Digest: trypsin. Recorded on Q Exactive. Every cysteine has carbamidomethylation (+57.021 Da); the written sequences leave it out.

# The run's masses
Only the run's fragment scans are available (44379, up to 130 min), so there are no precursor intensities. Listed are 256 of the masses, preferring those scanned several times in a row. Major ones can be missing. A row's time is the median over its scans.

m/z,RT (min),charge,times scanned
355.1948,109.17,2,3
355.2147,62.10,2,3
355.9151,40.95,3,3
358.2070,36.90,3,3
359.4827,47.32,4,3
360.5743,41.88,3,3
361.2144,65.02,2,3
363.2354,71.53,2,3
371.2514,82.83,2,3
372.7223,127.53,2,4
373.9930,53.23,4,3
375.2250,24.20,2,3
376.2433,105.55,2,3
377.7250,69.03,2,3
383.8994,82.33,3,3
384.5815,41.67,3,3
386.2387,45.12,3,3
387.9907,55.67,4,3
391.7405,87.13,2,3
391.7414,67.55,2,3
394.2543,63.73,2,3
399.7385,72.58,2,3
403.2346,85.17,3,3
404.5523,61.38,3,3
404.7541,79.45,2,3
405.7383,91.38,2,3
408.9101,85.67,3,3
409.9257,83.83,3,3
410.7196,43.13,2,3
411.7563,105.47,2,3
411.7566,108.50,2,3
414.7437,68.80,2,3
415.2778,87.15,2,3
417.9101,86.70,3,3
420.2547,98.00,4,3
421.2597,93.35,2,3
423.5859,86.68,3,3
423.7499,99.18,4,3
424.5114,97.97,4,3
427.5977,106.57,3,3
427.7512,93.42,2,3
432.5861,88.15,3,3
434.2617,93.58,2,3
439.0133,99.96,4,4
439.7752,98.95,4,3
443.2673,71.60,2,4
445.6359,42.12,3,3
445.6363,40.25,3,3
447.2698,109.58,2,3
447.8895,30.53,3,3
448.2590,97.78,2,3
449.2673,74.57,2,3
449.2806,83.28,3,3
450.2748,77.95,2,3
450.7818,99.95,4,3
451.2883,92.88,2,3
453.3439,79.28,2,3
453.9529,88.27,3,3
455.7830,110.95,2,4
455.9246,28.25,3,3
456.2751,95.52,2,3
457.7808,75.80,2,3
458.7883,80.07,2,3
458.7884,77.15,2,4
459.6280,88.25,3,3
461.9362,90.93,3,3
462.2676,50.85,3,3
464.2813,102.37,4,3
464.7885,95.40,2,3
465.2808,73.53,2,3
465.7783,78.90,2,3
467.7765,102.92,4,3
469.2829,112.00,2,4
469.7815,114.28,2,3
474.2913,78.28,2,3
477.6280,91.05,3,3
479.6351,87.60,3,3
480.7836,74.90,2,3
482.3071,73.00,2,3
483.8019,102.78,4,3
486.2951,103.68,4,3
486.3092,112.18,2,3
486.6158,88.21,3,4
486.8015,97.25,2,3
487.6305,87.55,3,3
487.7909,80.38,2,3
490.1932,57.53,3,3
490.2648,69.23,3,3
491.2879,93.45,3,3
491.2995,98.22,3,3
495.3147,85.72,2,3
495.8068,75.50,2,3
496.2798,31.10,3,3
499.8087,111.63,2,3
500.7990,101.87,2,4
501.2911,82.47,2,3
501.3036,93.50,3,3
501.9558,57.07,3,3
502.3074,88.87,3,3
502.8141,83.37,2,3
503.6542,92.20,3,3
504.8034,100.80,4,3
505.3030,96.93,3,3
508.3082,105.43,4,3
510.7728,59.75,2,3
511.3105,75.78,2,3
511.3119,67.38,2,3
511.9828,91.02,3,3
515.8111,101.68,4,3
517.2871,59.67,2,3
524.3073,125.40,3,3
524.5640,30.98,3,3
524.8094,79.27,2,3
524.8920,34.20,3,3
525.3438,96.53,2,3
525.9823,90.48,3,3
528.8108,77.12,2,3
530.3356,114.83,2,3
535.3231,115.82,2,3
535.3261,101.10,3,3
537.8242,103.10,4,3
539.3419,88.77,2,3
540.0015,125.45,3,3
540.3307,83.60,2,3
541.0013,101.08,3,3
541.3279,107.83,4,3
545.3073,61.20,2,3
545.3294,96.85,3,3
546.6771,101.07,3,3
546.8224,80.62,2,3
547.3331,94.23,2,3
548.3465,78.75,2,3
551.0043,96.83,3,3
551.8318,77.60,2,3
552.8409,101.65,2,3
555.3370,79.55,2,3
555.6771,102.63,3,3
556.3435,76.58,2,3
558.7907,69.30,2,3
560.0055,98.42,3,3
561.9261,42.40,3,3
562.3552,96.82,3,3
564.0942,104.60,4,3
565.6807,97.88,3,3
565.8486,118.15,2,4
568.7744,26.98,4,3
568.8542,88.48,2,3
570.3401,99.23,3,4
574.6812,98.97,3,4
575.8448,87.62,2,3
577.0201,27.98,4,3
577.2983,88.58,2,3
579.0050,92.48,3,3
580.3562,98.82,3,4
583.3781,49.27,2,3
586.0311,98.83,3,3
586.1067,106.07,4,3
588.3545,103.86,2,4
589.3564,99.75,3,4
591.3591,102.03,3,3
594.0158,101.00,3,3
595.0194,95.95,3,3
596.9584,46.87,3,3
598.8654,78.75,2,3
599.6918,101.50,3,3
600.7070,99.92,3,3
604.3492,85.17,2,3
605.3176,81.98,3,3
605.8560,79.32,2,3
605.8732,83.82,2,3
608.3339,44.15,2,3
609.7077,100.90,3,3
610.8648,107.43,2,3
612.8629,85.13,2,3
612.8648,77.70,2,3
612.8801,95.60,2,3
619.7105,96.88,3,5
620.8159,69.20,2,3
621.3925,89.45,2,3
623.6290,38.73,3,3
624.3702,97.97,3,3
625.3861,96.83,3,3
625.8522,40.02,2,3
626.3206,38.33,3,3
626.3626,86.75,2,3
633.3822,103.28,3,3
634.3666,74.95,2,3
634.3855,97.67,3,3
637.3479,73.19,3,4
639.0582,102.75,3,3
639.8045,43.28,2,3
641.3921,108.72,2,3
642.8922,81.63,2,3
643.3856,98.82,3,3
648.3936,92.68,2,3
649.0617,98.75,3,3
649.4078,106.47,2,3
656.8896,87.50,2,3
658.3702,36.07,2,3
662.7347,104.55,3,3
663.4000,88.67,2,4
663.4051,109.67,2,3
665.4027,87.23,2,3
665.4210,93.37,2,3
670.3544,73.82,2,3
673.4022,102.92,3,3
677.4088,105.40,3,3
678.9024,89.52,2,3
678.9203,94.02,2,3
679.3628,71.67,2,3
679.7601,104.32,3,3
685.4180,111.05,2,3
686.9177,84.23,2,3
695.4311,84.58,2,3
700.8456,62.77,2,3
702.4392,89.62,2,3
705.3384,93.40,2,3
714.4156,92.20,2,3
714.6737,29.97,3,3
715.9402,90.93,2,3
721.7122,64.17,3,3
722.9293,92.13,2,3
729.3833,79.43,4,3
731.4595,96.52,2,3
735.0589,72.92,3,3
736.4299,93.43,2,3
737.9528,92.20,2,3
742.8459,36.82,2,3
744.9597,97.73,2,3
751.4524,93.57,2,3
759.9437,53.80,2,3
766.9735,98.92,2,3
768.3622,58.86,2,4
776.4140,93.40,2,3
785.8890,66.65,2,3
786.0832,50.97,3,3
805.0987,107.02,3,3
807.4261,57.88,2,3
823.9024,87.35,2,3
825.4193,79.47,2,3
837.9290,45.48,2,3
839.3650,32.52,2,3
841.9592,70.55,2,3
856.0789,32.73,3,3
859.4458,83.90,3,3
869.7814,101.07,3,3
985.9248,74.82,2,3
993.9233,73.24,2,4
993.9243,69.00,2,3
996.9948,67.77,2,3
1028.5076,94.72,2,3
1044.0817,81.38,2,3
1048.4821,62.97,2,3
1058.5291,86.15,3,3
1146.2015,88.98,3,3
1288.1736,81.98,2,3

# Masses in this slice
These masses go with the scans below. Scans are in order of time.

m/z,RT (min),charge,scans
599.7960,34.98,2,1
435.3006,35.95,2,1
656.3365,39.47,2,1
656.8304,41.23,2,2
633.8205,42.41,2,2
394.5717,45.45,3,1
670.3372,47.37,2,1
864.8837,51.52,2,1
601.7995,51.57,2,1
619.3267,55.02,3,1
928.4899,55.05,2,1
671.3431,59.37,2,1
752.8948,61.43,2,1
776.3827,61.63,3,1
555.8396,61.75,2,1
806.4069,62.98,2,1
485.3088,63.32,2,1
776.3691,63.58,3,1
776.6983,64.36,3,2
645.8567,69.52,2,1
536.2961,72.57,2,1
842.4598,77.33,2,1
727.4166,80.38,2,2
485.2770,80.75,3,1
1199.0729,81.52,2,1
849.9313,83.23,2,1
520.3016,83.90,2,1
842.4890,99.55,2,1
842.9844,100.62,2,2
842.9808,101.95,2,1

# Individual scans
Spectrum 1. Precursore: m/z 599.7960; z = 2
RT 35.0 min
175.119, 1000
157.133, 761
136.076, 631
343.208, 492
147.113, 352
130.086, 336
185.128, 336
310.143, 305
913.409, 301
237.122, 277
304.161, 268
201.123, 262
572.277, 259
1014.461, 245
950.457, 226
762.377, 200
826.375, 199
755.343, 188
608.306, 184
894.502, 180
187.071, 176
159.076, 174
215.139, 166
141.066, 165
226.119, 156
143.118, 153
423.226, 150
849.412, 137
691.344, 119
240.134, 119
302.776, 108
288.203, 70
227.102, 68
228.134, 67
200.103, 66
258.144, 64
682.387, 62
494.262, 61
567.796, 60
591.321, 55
Best match: ALTSAM[Oxidation]NAIM[Dioxidation]K
P(correct): 0.90
Peak assignments:
* 130.09 = y1-NH3
* 147.11 = y1
* 157.13 = a2
* 185.13 = b2
* 310.14 = y2
* 423.23 = y3
* 494.26 = y4
* 567.80 = parent-CH4SO++
* 608.31 = y5
* 691.34 = y6-CH4SO
* 755.34 = y6
* 762.38 = y7-CH4SO
* 826.38 = y7
* 849.41 = y8-CH4SO
* 913.41 = y8
* 950.46 = y9-CH4SO
* 1014.46 = y9

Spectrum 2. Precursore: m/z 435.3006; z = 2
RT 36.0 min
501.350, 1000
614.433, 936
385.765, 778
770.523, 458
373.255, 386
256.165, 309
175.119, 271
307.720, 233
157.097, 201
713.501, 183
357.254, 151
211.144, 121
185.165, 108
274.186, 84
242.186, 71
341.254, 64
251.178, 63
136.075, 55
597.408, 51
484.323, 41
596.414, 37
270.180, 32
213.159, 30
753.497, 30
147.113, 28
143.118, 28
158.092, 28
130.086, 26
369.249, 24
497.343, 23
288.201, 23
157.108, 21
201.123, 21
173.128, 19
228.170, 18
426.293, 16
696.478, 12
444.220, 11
Best match: VGVIKVVR
P(correct): 0.99
Peak assignments:
* 157.10 = b2
* 157.11 = y1-H2O
* 158.09 = y1-NH3
* 175.12 = y1
* 185.17 = int(VI-CO)
* 213.16 = int(VI)
* 228.17 = a3
* 242.19 = int(IK)
* 251.18 = y4++
* 256.17 = b3
* 270.18 = int(GVI)
* 274.19 = y2
* 307.72 = y5++
* 341.25 = a4
* 357.25 = y6++
* 369.25 = b4
* 373.26 = y3
* 385.77 = y7++
* 426.29 = parent-H2O++
* 484.32 = y4-NH3
* 497.34 = b5
* 501.35 = y4
* 596.41 = b6
* 597.41 = y5-NH3
* 614.43 = y5
* 696.48 = y6-NH3
* 713.50 = y6
* 753.50 = y7-NH3
* 770.52 = y7

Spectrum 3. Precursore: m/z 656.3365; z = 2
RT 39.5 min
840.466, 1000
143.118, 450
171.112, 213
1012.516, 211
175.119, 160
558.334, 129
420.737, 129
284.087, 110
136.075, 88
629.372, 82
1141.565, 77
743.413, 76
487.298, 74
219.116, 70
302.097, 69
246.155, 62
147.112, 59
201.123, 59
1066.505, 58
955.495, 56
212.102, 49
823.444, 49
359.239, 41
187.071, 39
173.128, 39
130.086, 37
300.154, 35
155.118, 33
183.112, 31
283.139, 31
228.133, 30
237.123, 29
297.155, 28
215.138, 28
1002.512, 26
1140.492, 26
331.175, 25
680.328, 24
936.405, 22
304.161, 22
Best match: GLEGDPNAAQLAR
P(correct): 0.99
Peak assignments:
* 143.12 = a2
* 171.11 = b2
* 175.12 = y1
* 187.07 = int(EG)
* 212.10 = int(PN)
* 246.16 = y2
* 283.14 = int(PNA)
* 284.09 = int(EGD-H2O)
* 300.15 = b3
* 302.10 = int(EGD)
* 359.24 = y3
* 420.74 = y8++
* 487.30 = y4
* 558.33 = y5
* 629.37 = y6
* 743.41 = y7
* 823.44 = y8-NH3
* 840.47 = y8
* 936.41 = b10-NH3
* 955.50 = y9
* 1012.52 = y10
* 1066.51 = b11
* 1141.57 = y11

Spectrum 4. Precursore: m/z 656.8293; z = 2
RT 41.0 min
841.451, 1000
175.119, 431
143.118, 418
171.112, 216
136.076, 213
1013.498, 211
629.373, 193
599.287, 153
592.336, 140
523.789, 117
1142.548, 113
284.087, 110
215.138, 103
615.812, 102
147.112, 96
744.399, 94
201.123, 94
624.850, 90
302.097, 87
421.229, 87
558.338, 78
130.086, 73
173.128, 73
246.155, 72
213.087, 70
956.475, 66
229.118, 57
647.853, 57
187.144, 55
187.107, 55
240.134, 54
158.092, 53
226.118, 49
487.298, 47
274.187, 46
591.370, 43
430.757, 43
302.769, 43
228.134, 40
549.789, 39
Against scan 3, this peptide measures about 0.99 Da heavier. Recurring here: scan 3's b2, y1, y2, y4, y5 and y6. Shifted by that mass, divided by the ion's charge: that scan's y7 to 744.40, y8 to 841.45, y8++ to 421.23, y9 to 956.48, y10 to 1013.50.
Best match: GLEGDPN[Deamidated]AAQLAR
P(correct): 0.99
Peak assignments:
* 143.12 = a2
* 158.09 = y1-NH3
* 171.11 = b2
* 175.12 = y1
* 213.09 = int(DP)
* 246.16 = y2
* 284.09 = int(EGD-H2O)
* 302.10 = int(EGD)
* 421.23 = y8++
* 487.30 = y4
* 558.34 = y5
* 629.37 = y6
* 744.40 = y7
* 841.45 = y8
* 956.48 = y9
* 1013.50 = y10
* 1142.55 = y11

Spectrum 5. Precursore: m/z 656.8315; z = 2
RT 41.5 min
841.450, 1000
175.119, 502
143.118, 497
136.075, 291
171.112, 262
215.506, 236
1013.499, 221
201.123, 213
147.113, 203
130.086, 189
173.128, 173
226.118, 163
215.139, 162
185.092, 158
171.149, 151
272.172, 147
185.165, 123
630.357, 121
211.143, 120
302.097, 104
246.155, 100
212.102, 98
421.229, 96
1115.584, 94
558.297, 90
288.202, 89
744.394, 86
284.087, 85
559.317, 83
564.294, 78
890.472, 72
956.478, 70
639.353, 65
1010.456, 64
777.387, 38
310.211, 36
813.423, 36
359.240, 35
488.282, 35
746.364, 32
Same precursor as scan 4. A modification may sit on another residue here, which would move the fragments between the two sites. Shared peaks include that scan's b2, y1, y2, y7, y8, y8++, y9 and y10.
Best match: GLEGDPNAAQ[Deamidated]LAR
P(correct): 0.99
Peak assignments:
* 143.12 = a2
* 171.11 = b2
* 175.12 = y1
* 212.10 = int(PN)
* 246.16 = y2
* 284.09 = int(EGD-H2O)
* 302.10 = int(EGD)
* 359.24 = y3
* 421.23 = y8++
* 488.28 = y4
* 559.32 = y5
* 630.36 = y6
* 744.39 = y7
* 841.45 = y8
* 956.48 = y9
* 1013.50 = y10

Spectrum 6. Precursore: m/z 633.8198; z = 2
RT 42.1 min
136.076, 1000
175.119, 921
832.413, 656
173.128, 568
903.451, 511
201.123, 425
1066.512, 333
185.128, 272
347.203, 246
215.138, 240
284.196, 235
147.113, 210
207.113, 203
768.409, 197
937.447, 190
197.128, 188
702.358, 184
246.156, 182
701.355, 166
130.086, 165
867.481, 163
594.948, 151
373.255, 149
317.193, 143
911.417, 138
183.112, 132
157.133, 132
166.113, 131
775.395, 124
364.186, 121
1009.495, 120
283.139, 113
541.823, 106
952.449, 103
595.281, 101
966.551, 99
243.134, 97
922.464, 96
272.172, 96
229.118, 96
Best match: SLYAGEGTDVVR
P(correct): 0.99
Peak assignments:
* 136.08 = imm Y
* 173.13 = a2
* 175.12 = y1
* 183.11 = b2-H2O
* 201.12 = b2
* 364.19 = b3
* 373.26 = y3
* 775.40 = y7
* 832.41 = y8
* 903.45 = y9
* 1066.51 = y10

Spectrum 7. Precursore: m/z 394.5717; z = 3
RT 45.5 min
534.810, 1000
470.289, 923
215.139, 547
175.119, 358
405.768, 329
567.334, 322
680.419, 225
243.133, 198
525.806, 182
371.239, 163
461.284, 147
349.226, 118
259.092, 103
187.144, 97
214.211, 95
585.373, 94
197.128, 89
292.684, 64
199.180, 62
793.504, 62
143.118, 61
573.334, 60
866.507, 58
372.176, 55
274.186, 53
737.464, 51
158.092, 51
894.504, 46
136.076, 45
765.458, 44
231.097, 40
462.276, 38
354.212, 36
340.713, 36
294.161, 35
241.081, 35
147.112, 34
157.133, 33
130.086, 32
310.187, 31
Best match: LEELLGRPVR
P(correct): 0.99
Peak assignments:
* 158.09 = y1-NH3
* 175.12 = y1
* 197.13 = int(PV)
* 215.14 = a2
* 231.10 = int(EE-CO)
* 241.08 = int(EE-H2O)
* 243.13 = b2
* 259.09 = int(EE)
* 274.19 = y2
* 292.68 = y5++
* 340.71 = y6-NH3++
* 349.23 = y6++
* 354.21 = y3-NH3
* 371.24 = y3
* 372.18 = b3
* 405.77 = y7++
* 461.28 = y8-H2O++
* 470.29 = y8++
* 525.81 = y9-H2O++
* 534.81 = y9++
* 567.33 = y5-NH3
* 680.42 = y6-NH3
* 793.50 = y7-NH3

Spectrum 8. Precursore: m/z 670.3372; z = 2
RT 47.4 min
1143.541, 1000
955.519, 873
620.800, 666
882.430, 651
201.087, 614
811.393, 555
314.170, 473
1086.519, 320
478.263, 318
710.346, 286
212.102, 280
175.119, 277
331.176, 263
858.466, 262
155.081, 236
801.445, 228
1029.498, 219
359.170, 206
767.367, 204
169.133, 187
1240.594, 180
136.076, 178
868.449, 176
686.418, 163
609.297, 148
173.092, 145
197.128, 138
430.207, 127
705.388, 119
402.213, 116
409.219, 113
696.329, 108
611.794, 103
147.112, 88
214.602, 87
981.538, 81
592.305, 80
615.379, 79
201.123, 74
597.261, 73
Best match: none found

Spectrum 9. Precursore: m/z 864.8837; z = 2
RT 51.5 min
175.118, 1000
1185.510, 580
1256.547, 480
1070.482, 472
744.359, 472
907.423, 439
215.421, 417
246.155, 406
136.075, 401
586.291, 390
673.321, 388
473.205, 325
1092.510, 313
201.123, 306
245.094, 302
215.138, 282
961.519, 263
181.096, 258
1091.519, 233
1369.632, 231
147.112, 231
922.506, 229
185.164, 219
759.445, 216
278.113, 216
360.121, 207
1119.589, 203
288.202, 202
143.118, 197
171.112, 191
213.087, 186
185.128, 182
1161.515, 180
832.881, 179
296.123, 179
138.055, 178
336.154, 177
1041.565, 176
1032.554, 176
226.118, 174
Best match: M[Oxidation]PDLADYYASPENAR
P(correct): 0.99
Peak assignments:
* 136.08 = imm Y
* 175.12 = y1
* 181.10 = b2-CH4SO
* 185.13 = int(LA)
* 213.09 = int(PD)
* 245.09 = b2
* 246.16 = y2
* 296.12 = b3-CH4SO
* 360.12 = b3
* 473.21 = b4
* 586.29 = y5
* 673.32 = y6
* 744.36 = y7
* 832.88 = parent-CH4SO++
* 907.42 = y8
* 1070.48 = y9
* 1185.51 = y10
* 1256.55 = y11
* 1369.63 = y12

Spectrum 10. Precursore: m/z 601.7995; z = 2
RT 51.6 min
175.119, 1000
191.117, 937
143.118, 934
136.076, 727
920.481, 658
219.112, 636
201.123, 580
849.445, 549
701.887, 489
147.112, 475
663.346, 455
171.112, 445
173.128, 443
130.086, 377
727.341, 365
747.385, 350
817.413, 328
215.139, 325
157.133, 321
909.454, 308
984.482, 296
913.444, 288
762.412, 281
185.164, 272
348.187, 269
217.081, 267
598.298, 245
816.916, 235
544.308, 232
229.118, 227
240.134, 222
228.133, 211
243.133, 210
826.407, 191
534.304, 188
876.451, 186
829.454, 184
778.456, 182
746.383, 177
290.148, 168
Best match: AFASVEYIM[Oxidation]R
P(correct): 0.95
Peak assignments:
* 136.08 = imm Y
* 175.12 = y1
* 191.12 = a2
* 219.11 = b2
* 290.15 = b3
* 534.30 = y4-CH4SO
* 598.30 = y4
* 663.35 = y5-CH4SO
* 727.34 = y5
* 762.41 = y6-CH4SO
* 826.41 = y6
* 849.45 = y7-CH4SO
* 913.44 = y7
* 920.48 = y8-CH4SO
* 984.48 = y8

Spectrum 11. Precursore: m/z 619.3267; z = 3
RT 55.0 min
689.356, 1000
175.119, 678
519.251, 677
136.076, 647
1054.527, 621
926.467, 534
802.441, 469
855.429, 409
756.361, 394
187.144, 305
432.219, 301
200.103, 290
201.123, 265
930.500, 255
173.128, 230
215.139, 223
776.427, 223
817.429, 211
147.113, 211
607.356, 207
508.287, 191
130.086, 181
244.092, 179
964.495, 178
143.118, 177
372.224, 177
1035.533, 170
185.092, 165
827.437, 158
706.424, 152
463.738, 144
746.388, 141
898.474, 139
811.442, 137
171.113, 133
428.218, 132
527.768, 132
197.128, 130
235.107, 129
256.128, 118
Best match: DQLRDQVAQLAVSGAER
P(correct): 0.99
Peak assignments:
* 143.12 = int(VA-CO)
* 171.11 = int(VA)
* 175.12 = y1
* 200.10 = int(AQ)
* 244.09 = b2
* 428.22 = b7++
* 432.22 = y4
* 463.74 = b8++
* 519.25 = y5
* 527.77 = b9++
* 689.36 = y7
* 756.36 = b6
* 802.44 = y8
* 827.44 = a7
* 855.43 = b7
* 898.47 = a8
* 926.47 = b8
* 930.50 = y9
* 1054.53 = b9

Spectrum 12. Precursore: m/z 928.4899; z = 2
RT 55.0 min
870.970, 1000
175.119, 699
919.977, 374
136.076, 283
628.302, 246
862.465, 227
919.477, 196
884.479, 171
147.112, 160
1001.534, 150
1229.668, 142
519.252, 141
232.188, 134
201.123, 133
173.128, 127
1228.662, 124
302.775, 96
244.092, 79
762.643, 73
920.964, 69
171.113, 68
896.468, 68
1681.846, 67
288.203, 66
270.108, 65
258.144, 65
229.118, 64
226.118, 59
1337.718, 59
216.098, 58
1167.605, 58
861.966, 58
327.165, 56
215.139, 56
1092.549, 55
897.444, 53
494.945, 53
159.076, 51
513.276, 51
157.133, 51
Same neutral mass as scan 11, at another charge and at about the same time. Recurring here: that scan's b2, y1 and y5.
Best match: DQLRDQVAQLAVSGAER
P(correct): 0.99
Peak assignments:
* 171.11 = int(VA)
* 175.12 = y1
* 216.10 = a2
* 244.09 = b2
* 258.14 = int(AVS)
* 513.28 = b4
* 519.25 = y5
* 628.30 = b5
* 861.97 = y16-H2O++
* 870.97 = y16++
* 919.48 = parent-H2O++
* 919.98 = parent-NH3++
* 1001.53 = y10
* 1167.61 = b10
* 1228.66 = y12
* 1229.67 = y12 isotope
* 1337.72 = b12
* 1681.85 = b16

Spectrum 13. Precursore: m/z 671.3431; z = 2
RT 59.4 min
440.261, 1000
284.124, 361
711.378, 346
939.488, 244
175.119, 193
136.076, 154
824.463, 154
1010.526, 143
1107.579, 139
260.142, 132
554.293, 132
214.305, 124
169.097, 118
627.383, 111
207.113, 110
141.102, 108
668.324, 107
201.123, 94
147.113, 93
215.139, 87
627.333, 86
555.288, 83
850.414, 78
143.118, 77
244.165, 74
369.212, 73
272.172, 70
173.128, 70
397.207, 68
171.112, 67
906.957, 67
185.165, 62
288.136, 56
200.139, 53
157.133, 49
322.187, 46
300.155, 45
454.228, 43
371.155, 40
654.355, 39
Best match: FSPADLGVDPAPR
P(correct): 0.99
Peak assignments:
* 141.10 = int(PA-CO)
* 143.12 = int(LG-CO)
* 169.10 = int(PA)
* 171.11 = int(LG)
* 175.12 = y1
* 207.11 = a2
* 272.17 = y2
* 284.12 = int(PAD)
* 300.16 = int(ADL)
* 371.16 = int(SPAD)
* 397.21 = int(PADL)
* 440.26 = y4
* 454.23 = int(PADLG)
* 554.29 = y11++
* 555.29 = y5
* 654.36 = y6
* 711.38 = y7
* 824.46 = y8
* 939.49 = y9
* 1010.53 = y10
* 1107.58 = y11

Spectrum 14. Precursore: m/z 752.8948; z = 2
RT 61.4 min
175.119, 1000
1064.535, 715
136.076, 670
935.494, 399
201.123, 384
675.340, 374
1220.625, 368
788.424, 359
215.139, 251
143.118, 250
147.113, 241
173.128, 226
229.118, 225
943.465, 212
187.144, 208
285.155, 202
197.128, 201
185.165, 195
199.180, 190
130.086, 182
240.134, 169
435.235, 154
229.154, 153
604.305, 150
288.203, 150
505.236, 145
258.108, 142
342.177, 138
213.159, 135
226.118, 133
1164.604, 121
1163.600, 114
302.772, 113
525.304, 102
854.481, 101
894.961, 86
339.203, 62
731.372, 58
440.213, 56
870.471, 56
Best match: GVQGVEFIAVNTDR
P(correct): 0.99
Peak assignments:
* 175.12 = y1
* 201.12 = int(VE-CO)
* 229.12 = int(VE)
* 285.16 = b3
* 342.18 = b4
* 505.24 = y4
* 604.31 = y5
* 675.34 = y6
* 788.42 = y7
* 935.49 = y8
* 1064.54 = y9
* 1163.60 = y10
* 1164.60 = y10 isotope
* 1220.63 = y11

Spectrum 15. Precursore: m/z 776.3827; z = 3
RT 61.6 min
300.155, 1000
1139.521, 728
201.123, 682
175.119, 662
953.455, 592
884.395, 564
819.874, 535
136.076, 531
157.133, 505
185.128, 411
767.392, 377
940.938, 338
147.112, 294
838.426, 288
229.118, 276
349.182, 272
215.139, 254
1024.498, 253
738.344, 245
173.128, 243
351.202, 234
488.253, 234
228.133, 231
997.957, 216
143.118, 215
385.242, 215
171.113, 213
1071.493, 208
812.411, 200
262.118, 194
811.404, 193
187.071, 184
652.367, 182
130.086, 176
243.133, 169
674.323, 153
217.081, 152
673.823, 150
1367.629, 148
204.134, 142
Best match: AIFNLEYEANADNGRLADSSR with an M+1 precursor
P(correct): 0.90
Peak assignments:
* 136.08 = imm Y
* 157.13 = a2
* 175.12 = y1
* 185.13 = b2
* 300.16 = int(LAD)
* 349.18 = y3
* 488.25 = y9++
* 673.82 = y13++
* 674.32 = y13++ isotope
* 738.34 = y14++
* 819.87 = y15++
* 884.40 = y16++
* 940.94 = y17++
* 997.96 = y18++
* 1071.49 = y19++

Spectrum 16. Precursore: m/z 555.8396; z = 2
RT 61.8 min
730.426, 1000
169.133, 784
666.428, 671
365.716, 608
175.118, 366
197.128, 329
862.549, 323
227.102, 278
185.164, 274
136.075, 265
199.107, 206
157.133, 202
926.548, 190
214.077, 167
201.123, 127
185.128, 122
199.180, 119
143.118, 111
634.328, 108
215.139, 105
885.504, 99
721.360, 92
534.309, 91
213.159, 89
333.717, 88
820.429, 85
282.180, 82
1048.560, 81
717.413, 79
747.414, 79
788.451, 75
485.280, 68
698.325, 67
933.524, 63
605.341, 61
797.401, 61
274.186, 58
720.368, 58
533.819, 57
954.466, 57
Best match: IAPVPVM[Oxidation]LVR
P(correct): 0.99
Peak assignments:
* 157.13 = a2
* 175.12 = y1
* 185.13 = b2
* 274.19 = y2
* 282.18 = b3
* 333.72 = y6-CH4SO++
* 365.72 = y6++
* 534.31 = y4
* 666.43 = y6-CH4SO
* 730.43 = y6
* 862.55 = y8-CH4SO
* 926.55 = y8

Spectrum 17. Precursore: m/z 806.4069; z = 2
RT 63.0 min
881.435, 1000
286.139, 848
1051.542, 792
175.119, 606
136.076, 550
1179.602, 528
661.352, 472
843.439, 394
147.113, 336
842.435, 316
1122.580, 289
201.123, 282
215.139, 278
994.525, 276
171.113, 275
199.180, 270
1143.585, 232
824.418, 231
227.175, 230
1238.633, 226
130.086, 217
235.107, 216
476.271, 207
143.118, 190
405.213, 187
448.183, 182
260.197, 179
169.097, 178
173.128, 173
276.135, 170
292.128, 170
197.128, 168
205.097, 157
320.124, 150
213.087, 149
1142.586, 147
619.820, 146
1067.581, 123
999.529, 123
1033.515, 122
Best match: LGDFGAGLGYGQSELK
P(correct): 0.99
Peak assignments:
* 130.09 = y1-NH3
* 136.08 = imm Y
* 143.12 = a2
* 147.11 = y1
* 171.11 = b2
* 205.10 = int(FG)
* 260.20 = y2
* 276.14 = int(FGA)
* 286.14 = b3
* 320.12 = int(GDF)
* 476.27 = y4
* 661.35 = y6
* 824.42 = y7
* 881.44 = y8
* 994.53 = y9
* 1051.54 = y10
* 1122.58 = y11
* 1179.60 = y12

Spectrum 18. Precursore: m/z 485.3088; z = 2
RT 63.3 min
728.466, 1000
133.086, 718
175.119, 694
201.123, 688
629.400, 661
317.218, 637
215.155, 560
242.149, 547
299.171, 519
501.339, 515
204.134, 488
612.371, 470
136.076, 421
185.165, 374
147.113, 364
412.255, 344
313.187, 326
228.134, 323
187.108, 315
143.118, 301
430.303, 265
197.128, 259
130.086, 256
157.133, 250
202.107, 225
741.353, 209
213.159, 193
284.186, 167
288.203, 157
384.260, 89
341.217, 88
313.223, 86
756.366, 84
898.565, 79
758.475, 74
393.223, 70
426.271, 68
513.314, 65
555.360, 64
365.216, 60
Best match: AGIVQAIIGK
P(correct): 0.99
Peak assignments:
* 130.09 = y1-NH3
* 147.11 = y1
* 185.17 = int(IV-CO)
* 187.11 = y2-NH3
* 204.13 = y2
* 213.16 = int(IV)
* 228.13 = int(VQ)
* 242.15 = b3
* 299.17 = int(VQA)
* 313.19 = int(QAI)
* 313.22 = a4
* 317.22 = y3
* 341.22 = b4
* 412.26 = int(IVQA)
* 426.27 = int(QAII)
* 430.30 = y4
* 501.34 = y5
* 612.37 = y6-NH3
* 629.40 = y6
* 728.47 = y7
* 898.57 = y9

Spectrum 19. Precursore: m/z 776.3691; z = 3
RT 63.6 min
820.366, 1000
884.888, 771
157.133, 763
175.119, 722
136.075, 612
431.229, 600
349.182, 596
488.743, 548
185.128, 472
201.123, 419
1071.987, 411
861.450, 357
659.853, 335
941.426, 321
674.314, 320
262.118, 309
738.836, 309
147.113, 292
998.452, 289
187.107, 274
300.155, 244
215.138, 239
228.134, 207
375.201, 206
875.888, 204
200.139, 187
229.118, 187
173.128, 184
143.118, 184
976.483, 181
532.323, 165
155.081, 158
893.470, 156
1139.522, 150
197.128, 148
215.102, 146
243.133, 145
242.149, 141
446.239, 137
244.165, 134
Best match: AIFNLEYEANADN[Deamidated]GRLADSSR
P(correct): 0.99
Peak assignments:
* 136.08 = imm Y
* 157.13 = a2
* 175.12 = y1
* 185.13 = b2
* 200.14 = int(NL-CO)
* 215.14 = int(LE-CO)
* 228.13 = int(NL)
* 243.13 = int(LE)
* 262.12 = int(FN)
* 300.16 = int(LAD)
* 349.18 = y3
* 375.20 = int(IFN)
* 431.23 = y8++
* 446.24 = b4
* 488.74 = y9++
* 674.31 = y13++
* 738.84 = y14++
* 820.37 = y15++
* 861.45 = y8
* 875.89 = y16-H2O++
* 884.89 = y16++
* 941.43 = y17++
* 976.48 = y9
* 998.45 = y18++
* 1071.99 = y19++

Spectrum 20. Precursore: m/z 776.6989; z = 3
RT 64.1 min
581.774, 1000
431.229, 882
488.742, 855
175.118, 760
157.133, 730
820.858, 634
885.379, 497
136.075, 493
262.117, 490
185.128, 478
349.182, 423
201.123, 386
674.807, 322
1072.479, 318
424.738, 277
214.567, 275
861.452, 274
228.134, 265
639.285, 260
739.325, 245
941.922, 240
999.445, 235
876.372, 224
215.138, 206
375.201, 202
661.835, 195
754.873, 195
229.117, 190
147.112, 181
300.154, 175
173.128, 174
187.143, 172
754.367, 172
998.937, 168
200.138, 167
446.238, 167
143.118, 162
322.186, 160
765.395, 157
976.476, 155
Relative to scan 19, the neutral mass is about 0.99 Da heavier. The peaks in common include scan 19's b2, b4, y1, y3, y8, y8++, y9 and y9++. Moved by the same mass, divided by the ion's charge: that scan's y13++ to 674.81, y14++ to 739.33, y15++ to 820.86, y16++ to 885.38, y17++ to 941.92.
Best match: AIFNLEYEAN[Deamidated]ADN[Deamidated]GRLADSSR
P(correct): 0.99
Peak assignments:
* 136.08 = imm Y
* 157.13 = a2
* 175.12 = y1
* 185.13 = b2
* 200.14 = int(NL-CO)
* 228.13 = int(NL)
* 262.12 = int(FN)
* 300.15 = int(LAD)
* 349.18 = y3
* 375.20 = int(IFN)
* 431.23 = y8++
* 446.24 = b4
* 488.74 = y9++
* 581.77 = y11++
* 639.29 = y12++
* 674.81 = y13++
* 739.33 = y14++
* 820.86 = y15++
* 861.45 = y8
* 876.37 = y16-H2O++
* 885.38 = y16++
* 941.92 = y17++
* 976.48 = y9
* 998.94 = y18++
* 999.45 = y18++ isotope
* 1072.48 = y19++

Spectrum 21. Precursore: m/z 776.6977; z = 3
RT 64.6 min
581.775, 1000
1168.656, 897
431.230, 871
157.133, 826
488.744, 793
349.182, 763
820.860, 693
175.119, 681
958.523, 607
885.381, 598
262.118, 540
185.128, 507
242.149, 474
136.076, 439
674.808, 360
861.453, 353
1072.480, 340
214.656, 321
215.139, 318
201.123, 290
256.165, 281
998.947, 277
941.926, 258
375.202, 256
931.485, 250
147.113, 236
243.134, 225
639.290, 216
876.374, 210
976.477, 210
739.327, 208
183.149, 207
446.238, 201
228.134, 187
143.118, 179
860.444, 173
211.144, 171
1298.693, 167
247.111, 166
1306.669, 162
The same precursor as scan 20. The peaks in common include scan 20's y12++, y13++, y14++, y15++, y16++, y17++, y18++ and y19++.
Best match: AIFNLEYEAN[Deamidated]ADN[Deamidated]GRLADSSR
P(correct): 0.99
Peak assignments:
* 136.08 = imm Y
* 157.13 = a2
* 175.12 = y1
* 185.13 = b2
* 215.14 = int(LE-CO)
* 228.13 = int(NL)
* 243.13 = int(LE)
* 262.12 = int(FN)
* 349.18 = y3
* 375.20 = int(IFN)
* 431.23 = y8++
* 446.24 = b4
* 488.74 = y9++
* 581.78 = y11++
* 639.29 = y12++
* 674.81 = y13++
* 739.33 = y14++
* 820.86 = y15++
* 861.45 = y8
* 876.37 = y16-H2O++
* 885.38 = y16++
* 941.93 = y17++
* 976.48 = y9
* 998.95 = y18++
* 1072.48 = y19++

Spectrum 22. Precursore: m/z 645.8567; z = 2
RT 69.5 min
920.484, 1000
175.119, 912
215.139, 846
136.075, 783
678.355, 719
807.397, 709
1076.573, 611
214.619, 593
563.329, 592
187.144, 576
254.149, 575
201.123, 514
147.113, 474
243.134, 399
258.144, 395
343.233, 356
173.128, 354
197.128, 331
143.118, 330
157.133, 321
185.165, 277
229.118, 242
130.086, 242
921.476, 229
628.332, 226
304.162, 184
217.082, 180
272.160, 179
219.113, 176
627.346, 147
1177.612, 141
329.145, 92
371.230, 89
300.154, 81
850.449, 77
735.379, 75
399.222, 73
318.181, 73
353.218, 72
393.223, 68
Best match: ITGVLEN[Deamidated]GIFAR
P(correct): 0.99
Peak assignments:
* 175.12 = y1
* 187.14 = a2
* 197.13 = b2-H2O
* 215.14 = b2
* 219.11 = int(FA)
* 243.13 = int(LE)
* 254.15 = b3-H2O
* 258.14 = int(TGV)
* 272.16 = b3
* 318.18 = int(GIF)
* 343.23 = a4
* 353.22 = b4-H2O
* 371.23 = b4
* 393.22 = y3
* 399.22 = int(GVLE)
* 563.33 = y5
* 678.36 = y6
* 807.40 = y7
* 920.48 = y8
* 1076.57 = y10
* 1177.61 = y11

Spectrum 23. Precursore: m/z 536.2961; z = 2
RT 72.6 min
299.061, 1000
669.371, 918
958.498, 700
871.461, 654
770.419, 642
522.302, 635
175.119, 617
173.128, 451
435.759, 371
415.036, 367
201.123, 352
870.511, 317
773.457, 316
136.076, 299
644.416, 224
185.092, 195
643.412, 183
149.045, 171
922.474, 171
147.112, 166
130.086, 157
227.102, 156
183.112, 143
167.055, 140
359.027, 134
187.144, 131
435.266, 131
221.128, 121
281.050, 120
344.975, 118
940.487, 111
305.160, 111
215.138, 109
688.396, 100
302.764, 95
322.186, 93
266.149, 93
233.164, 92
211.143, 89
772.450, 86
Best match: LSTTFSLFR
P(correct): 0.99
Peak assignments:
* 173.13 = a2
* 175.12 = y1
* 183.11 = b2-H2O
* 201.12 = b2
* 305.16 = y2-NH3
* 322.19 = y2
* 435.27 = y3
* 522.30 = y4
* 669.37 = y5
* 770.42 = y6
* 871.46 = y7
* 940.49 = y8-H2O
* 958.50 = y8

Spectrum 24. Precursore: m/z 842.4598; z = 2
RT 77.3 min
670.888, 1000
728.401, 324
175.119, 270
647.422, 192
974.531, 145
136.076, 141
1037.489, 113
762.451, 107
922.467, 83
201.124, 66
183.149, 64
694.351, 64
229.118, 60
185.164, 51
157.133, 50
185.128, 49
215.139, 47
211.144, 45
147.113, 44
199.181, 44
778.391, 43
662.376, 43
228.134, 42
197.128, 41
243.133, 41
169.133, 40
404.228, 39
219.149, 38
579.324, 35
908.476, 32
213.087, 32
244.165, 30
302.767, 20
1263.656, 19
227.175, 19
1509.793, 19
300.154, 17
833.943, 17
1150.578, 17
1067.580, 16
Best match: LDDPIRPDDLIFVR
P(correct): 0.99
Peak assignments:
* 175.12 = y1
* 183.15 = int(PI-CO)
* 199.18 = int(LI-CO)
* 201.12 = a2
* 211.14 = int(PI)
* 213.09 = int(DP)
* 227.18 = int(LI)
* 229.12 = b2
* 579.32 = int(PIRPD)
* 647.42 = y5
* 662.38 = y11-NH3++
* 670.89 = y11++
* 694.35 = int(PIRPDD)
* 728.40 = y12++
* 762.45 = y6
* 833.94 = parent-NH3++
* 922.47 = b8
* 974.53 = y8
* 1037.49 = b9
* 1150.58 = b10
* 1263.66 = b11
* 1509.79 = b13

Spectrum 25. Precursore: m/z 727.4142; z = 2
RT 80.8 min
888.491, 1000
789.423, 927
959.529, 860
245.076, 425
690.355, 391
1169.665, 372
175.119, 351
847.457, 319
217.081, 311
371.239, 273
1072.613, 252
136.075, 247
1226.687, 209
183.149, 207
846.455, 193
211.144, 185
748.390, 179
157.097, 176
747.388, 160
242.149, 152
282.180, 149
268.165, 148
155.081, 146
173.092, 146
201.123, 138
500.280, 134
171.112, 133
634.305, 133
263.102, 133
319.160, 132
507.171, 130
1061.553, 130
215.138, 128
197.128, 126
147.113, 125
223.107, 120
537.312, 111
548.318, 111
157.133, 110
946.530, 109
Best match: VGAGPLAVVW[Trp->Kynurenin]EPVR
P(correct): 0.90
Peak assignments:
* 155.08 = int(GP)
* 157.10 = b2
* 171.11 = int(AV)
* 175.12 = y1
* 183.15 = int(PL-CO)
* 197.13 = int(PV)
* 211.14 = int(PL)
* 268.17 = int(GPL)
* 282.18 = int(PLA)
* 371.24 = y3
* 500.28 = y4
* 548.32 = b7-H2O
* 690.36 = y5
* 789.42 = y6
* 888.49 = y7
* 959.53 = y8
* 1072.61 = y9
* 1169.67 = y10
* 1226.69 = y11

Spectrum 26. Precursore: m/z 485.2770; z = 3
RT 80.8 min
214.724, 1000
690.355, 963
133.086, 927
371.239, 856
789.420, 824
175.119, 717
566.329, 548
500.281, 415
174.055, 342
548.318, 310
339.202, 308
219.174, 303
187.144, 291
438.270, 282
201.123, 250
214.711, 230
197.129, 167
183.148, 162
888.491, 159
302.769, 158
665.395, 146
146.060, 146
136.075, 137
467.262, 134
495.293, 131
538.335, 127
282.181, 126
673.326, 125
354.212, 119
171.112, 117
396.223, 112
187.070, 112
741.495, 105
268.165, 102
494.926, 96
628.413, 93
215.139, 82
The same neutral mass as scan 25, in a different charge state and at about the same time. Recurring here: that scan's y1, y3, y4, y5, y6 and y7.
Best match: VGAGPLAVVW[Trp->Kynurenin]EPVR
P(correct): 0.90
Peak assignments:
* 171.11 = int(AV)
* 175.12 = y1
* 197.13 = int(PV)
* 268.17 = int(GPL)
* 282.18 = int(PLA)
* 339.20 = int(AGPL)
* 354.21 = y3-NH3
* 371.24 = y3
* 495.29 = b6
* 500.28 = y4
* 538.34 = a7
* 548.32 = b7-H2O
* 566.33 = b7
* 665.40 = b8
* 673.33 = y5-NH3
* 690.36 = y5
* 789.42 = y6
* 888.49 = y7

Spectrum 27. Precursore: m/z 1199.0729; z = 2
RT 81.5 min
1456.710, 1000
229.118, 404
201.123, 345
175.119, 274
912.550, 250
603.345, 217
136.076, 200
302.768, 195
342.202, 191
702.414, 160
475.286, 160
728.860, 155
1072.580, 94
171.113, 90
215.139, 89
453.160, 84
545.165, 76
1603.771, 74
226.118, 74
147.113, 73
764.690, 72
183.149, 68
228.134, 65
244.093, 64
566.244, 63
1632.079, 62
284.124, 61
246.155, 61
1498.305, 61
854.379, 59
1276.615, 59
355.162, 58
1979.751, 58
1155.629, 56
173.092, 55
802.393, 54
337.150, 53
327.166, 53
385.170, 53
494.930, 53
Best match: DLLSSYDFPGDDCPIVQGSALK
P(correct): 0.90
Peak assignments:
* 136.08 = imm Y
* 147.11 = y1
* 201.12 = a2
* 228.13 = int(VQ)
* 229.12 = b2
* 342.20 = b3
* 453.16 = int(SSYD)
* 475.29 = y5
* 545.17 = int(PGDDC)
* 603.35 = y6
* 702.41 = y7
* 728.86 = y14++
* 802.39 = y15++
* 912.55 = y9
* 1072.58 = y10
* 1456.71 = y14
* 1603.77 = y15

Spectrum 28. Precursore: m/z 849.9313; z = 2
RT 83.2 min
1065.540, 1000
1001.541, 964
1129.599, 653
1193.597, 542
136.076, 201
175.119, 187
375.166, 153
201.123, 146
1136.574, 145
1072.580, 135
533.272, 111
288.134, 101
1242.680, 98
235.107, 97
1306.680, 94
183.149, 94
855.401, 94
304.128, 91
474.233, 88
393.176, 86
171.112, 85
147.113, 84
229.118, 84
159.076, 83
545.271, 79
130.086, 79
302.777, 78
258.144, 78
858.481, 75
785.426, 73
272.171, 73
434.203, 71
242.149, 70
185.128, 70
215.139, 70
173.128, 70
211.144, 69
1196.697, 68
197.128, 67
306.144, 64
Best match: ASFSLGAPLSEM[Oxidation]LGFR
P(correct): 0.99
Peak assignments:
* 159.08 = b2
* 171.11 = int(LG)
* 173.13 = int(SL-CO)
* 175.12 = y1
* 183.15 = int(PL-CO)
* 201.12 = int(SL)
* 211.14 = int(PL)
* 235.11 = int(SF)
* 242.15 = int(LGA)
* 258.14 = int(SLG)
* 288.13 = b3-H2O
* 306.14 = b3
* 375.17 = b4-H2O
* 393.18 = b4
* 533.27 = y9++
* 545.27 = b6-H2O
* 855.40 = y7
* 1001.54 = y9-CH4SO
* 1065.54 = y9
* 1072.58 = y10-CH4SO
* 1129.60 = y11-CH4SO
* 1136.57 = y10
* 1193.60 = y11
* 1242.68 = y12-CH4SO
* 1306.68 = y12

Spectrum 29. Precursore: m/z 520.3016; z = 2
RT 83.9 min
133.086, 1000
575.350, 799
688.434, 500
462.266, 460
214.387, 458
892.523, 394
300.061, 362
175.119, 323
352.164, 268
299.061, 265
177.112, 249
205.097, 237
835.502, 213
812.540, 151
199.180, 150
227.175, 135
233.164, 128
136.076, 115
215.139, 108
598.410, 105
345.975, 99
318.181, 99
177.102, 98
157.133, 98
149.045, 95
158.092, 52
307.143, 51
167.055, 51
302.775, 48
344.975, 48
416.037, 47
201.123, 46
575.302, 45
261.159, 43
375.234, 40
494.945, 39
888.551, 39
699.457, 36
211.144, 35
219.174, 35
Best match: FGFLLSSLR
P(correct): 0.99
Peak assignments:
* 158.09 = y1-NH3
* 175.12 = y1
* 177.10 = a2
* 199.18 = int(LL-CO)
* 201.12 = int(LS)
* 205.10 = b2
* 227.18 = int(LL)
* 233.16 = int(FL-CO)
* 261.16 = int(FL)
* 318.18 = int(GFL)
* 352.16 = b3
* 375.23 = y3
* 462.27 = y4
* 575.35 = y5
* 688.43 = y6
* 835.50 = y7
* 892.52 = y8

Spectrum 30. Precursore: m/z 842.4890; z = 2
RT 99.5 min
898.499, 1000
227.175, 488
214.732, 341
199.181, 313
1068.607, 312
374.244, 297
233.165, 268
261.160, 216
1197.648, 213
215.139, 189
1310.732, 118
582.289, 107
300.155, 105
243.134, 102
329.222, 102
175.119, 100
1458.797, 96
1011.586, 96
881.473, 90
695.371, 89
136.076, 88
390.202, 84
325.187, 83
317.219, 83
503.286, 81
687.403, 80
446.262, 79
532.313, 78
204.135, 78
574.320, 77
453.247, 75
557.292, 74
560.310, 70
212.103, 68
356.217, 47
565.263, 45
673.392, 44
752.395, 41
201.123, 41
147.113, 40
Best match: ILFLEGLPNLQELGK
P(correct): 0.99
Peak assignments:
* 147.11 = y1
* 199.18 = a2
* 204.14 = y2
* 212.10 = int(PN)
* 215.14 = int(LE-CO)
* 227.18 = b2
* 233.17 = int(LF-CO)
* 243.13 = int(LE)
* 261.16 = int(LF)
* 300.16 = int(LEG)
* 317.22 = y3
* 325.19 = int(LPN)
* 374.24 = b3
* 390.20 = int(FLE)
* 446.26 = y4
* 453.25 = int(PNLQ)
* 503.29 = int(LFLE)
* 557.29 = y5-NH3
* 574.32 = y5
* 582.29 = int(PNLQE)
* 673.39 = b6
* 687.40 = y6
* 695.37 = int(PNLQEL)
* 881.47 = y8-NH3
* 898.50 = y8
* 1011.59 = y9
* 1068.61 = y10
* 1197.65 = y11
* 1310.73 = y12

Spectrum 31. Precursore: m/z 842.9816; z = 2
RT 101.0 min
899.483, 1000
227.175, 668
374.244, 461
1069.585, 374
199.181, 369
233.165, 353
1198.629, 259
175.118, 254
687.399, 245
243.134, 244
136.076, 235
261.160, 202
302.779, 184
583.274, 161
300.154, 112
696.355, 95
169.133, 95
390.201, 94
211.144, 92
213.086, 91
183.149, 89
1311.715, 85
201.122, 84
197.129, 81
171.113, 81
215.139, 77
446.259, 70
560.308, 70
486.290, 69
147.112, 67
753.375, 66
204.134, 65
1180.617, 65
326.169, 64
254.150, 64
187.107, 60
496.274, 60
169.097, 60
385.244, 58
Relative to scan 30, the neutral mass is about 0.99 Da heavier. Shared peaks include that scan's b2, b3, y1, y2, y4 and y6. Moved by the same mass: that scan's y8 to 899.48, y10 to 1069.59, y11 to 1198.63, y12 to 1311.72.
Best match: ILFLEGLPN[Deamidated]LQELGK
P(correct): 0.95
Peak assignments:
* 147.11 = y1
* 171.11 = int(GL)
* 183.15 = int(LP-CO)
* 187.11 = y2-NH3
* 199.18 = a2
* 204.13 = y2
* 211.14 = int(LP)
* 213.09 = int(PN[Deamidated])
* 215.14 = int(LE-CO)
* 227.18 = b2
* 233.17 = int(LF-CO)
* 243.13 = int(LE)
* 261.16 = int(LF)
* 300.15 = int(LEG)
* 326.17 = int(LPN[Deamidated])
* 374.24 = b3
* 390.20 = int(FLE)
* 446.26 = y4
* 583.27 = int(PN[Deamidated]LQE)
* 687.40 = y6
* 696.36 = int(PN[Deamidated]LQEL)
* 899.48 = y8
* 1069.59 = y10
* 1180.62 = y11-H2O
* 1198.63 = y11
* 1311.72 = y12

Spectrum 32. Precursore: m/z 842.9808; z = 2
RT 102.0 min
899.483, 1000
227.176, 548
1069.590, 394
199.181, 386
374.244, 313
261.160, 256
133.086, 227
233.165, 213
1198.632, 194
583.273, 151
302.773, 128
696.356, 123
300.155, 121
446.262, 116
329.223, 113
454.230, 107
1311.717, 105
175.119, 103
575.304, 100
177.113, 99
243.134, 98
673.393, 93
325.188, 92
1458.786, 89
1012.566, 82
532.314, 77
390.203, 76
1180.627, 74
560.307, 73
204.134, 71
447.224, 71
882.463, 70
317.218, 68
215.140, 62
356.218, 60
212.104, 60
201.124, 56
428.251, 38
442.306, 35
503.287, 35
Same precursor as scan 31. A modification may sit on another residue here, which would move the fragments between the two sites. Recurring here: that scan's b2, b3, y2, y4, y8, y10, y11 and y12.
Best match: ILFLEGLPNLQ[Deamidated]ELGK
P(correct): 0.98
Peak assignments:
* 199.18 = a2
* 204.13 = y2
* 212.10 = int(PN)
* 215.14 = int(LE-CO)
* 227.18 = b2
* 233.17 = int(LF-CO)
* 243.13 = int(LE)
* 261.16 = int(LF)
* 300.16 = int(LEG)
* 317.22 = y3
* 325.19 = int(LPN)
* 374.24 = b3
* 390.20 = int(FLE)
* 428.25 = y4-H2O
* 446.26 = y4
* 447.22 = int(FLEG)
* 454.23 = int(PNLQ[Deamidated])
* 503.29 = int(LFLE)
* 575.30 = y5
* 583.27 = int(PNLQ[Deamidated]E)
* 673.39 = b6
* 696.36 = int(PNLQ[Deamidated]EL)
* 882.46 = y8-NH3
* 899.48 = y8
* 1012.57 = y9
* 1069.59 = y10
* 1180.63 = y11-H2O
* 1198.63 = y11
* 1311.72 = y12
* 1458.79 = y13

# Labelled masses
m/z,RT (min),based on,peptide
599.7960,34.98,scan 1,ALTSAM[Oxidation]NAIM[Dioxidation]K
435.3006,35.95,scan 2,VGVIKVVR
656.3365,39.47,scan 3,GLEGDPNAAQLAR
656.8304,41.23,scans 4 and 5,GLEGDPN[Deamidated]AAQLAR
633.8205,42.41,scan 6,SLYAGEGTDVVR
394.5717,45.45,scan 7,LEELLGRPVR
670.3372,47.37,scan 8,unknown
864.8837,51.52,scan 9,M[Oxidation]PDLADYYASPENAR
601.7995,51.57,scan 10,AFASVEYIM[Oxidation]R
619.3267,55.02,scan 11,DQLRDQVAQLAVSGAER
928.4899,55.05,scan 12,DQLRDQVAQLAVSGAER
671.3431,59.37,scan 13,FSPADLGVDPAPR
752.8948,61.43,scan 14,GVQGVEFIAVNTDR
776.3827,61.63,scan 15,AIFNLEYEANADNGRLADSSR with an M+1 precursor
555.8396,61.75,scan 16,IAPVPVM[Oxidation]LVR
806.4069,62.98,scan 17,LGDFGAGLGYGQSELK
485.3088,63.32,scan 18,AGIVQAIIGK
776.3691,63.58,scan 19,AIFNLEYEANADN[Deamidated]GRLADSSR
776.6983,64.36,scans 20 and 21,AIFNLEYEAN[Deamidated]ADN[Deamidated]GRLADSSR
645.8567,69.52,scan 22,ITGVLEN[Deamidated]GIFAR
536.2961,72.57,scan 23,LSTTFSLFR
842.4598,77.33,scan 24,LDDPIRPDDLIFVR
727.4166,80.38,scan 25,VGAGPLAVVW[Trp->Kynurenin]EPVR
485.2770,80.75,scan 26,VGAGPLAVVW[Trp->Kynurenin]EPVR
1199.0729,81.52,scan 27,DLLSSYDFPGDDCPIVQGSALK
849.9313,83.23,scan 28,ASFSLGAPLSEM[Oxidation]LGFR
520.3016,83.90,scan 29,FGFLLSSLR
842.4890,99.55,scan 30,ILFLEGLPNLQELGK
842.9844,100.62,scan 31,ILFLEGLPN[Deamidated]LQELGK
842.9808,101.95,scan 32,ILFLEGLPNLQ[Deamidated]ELGK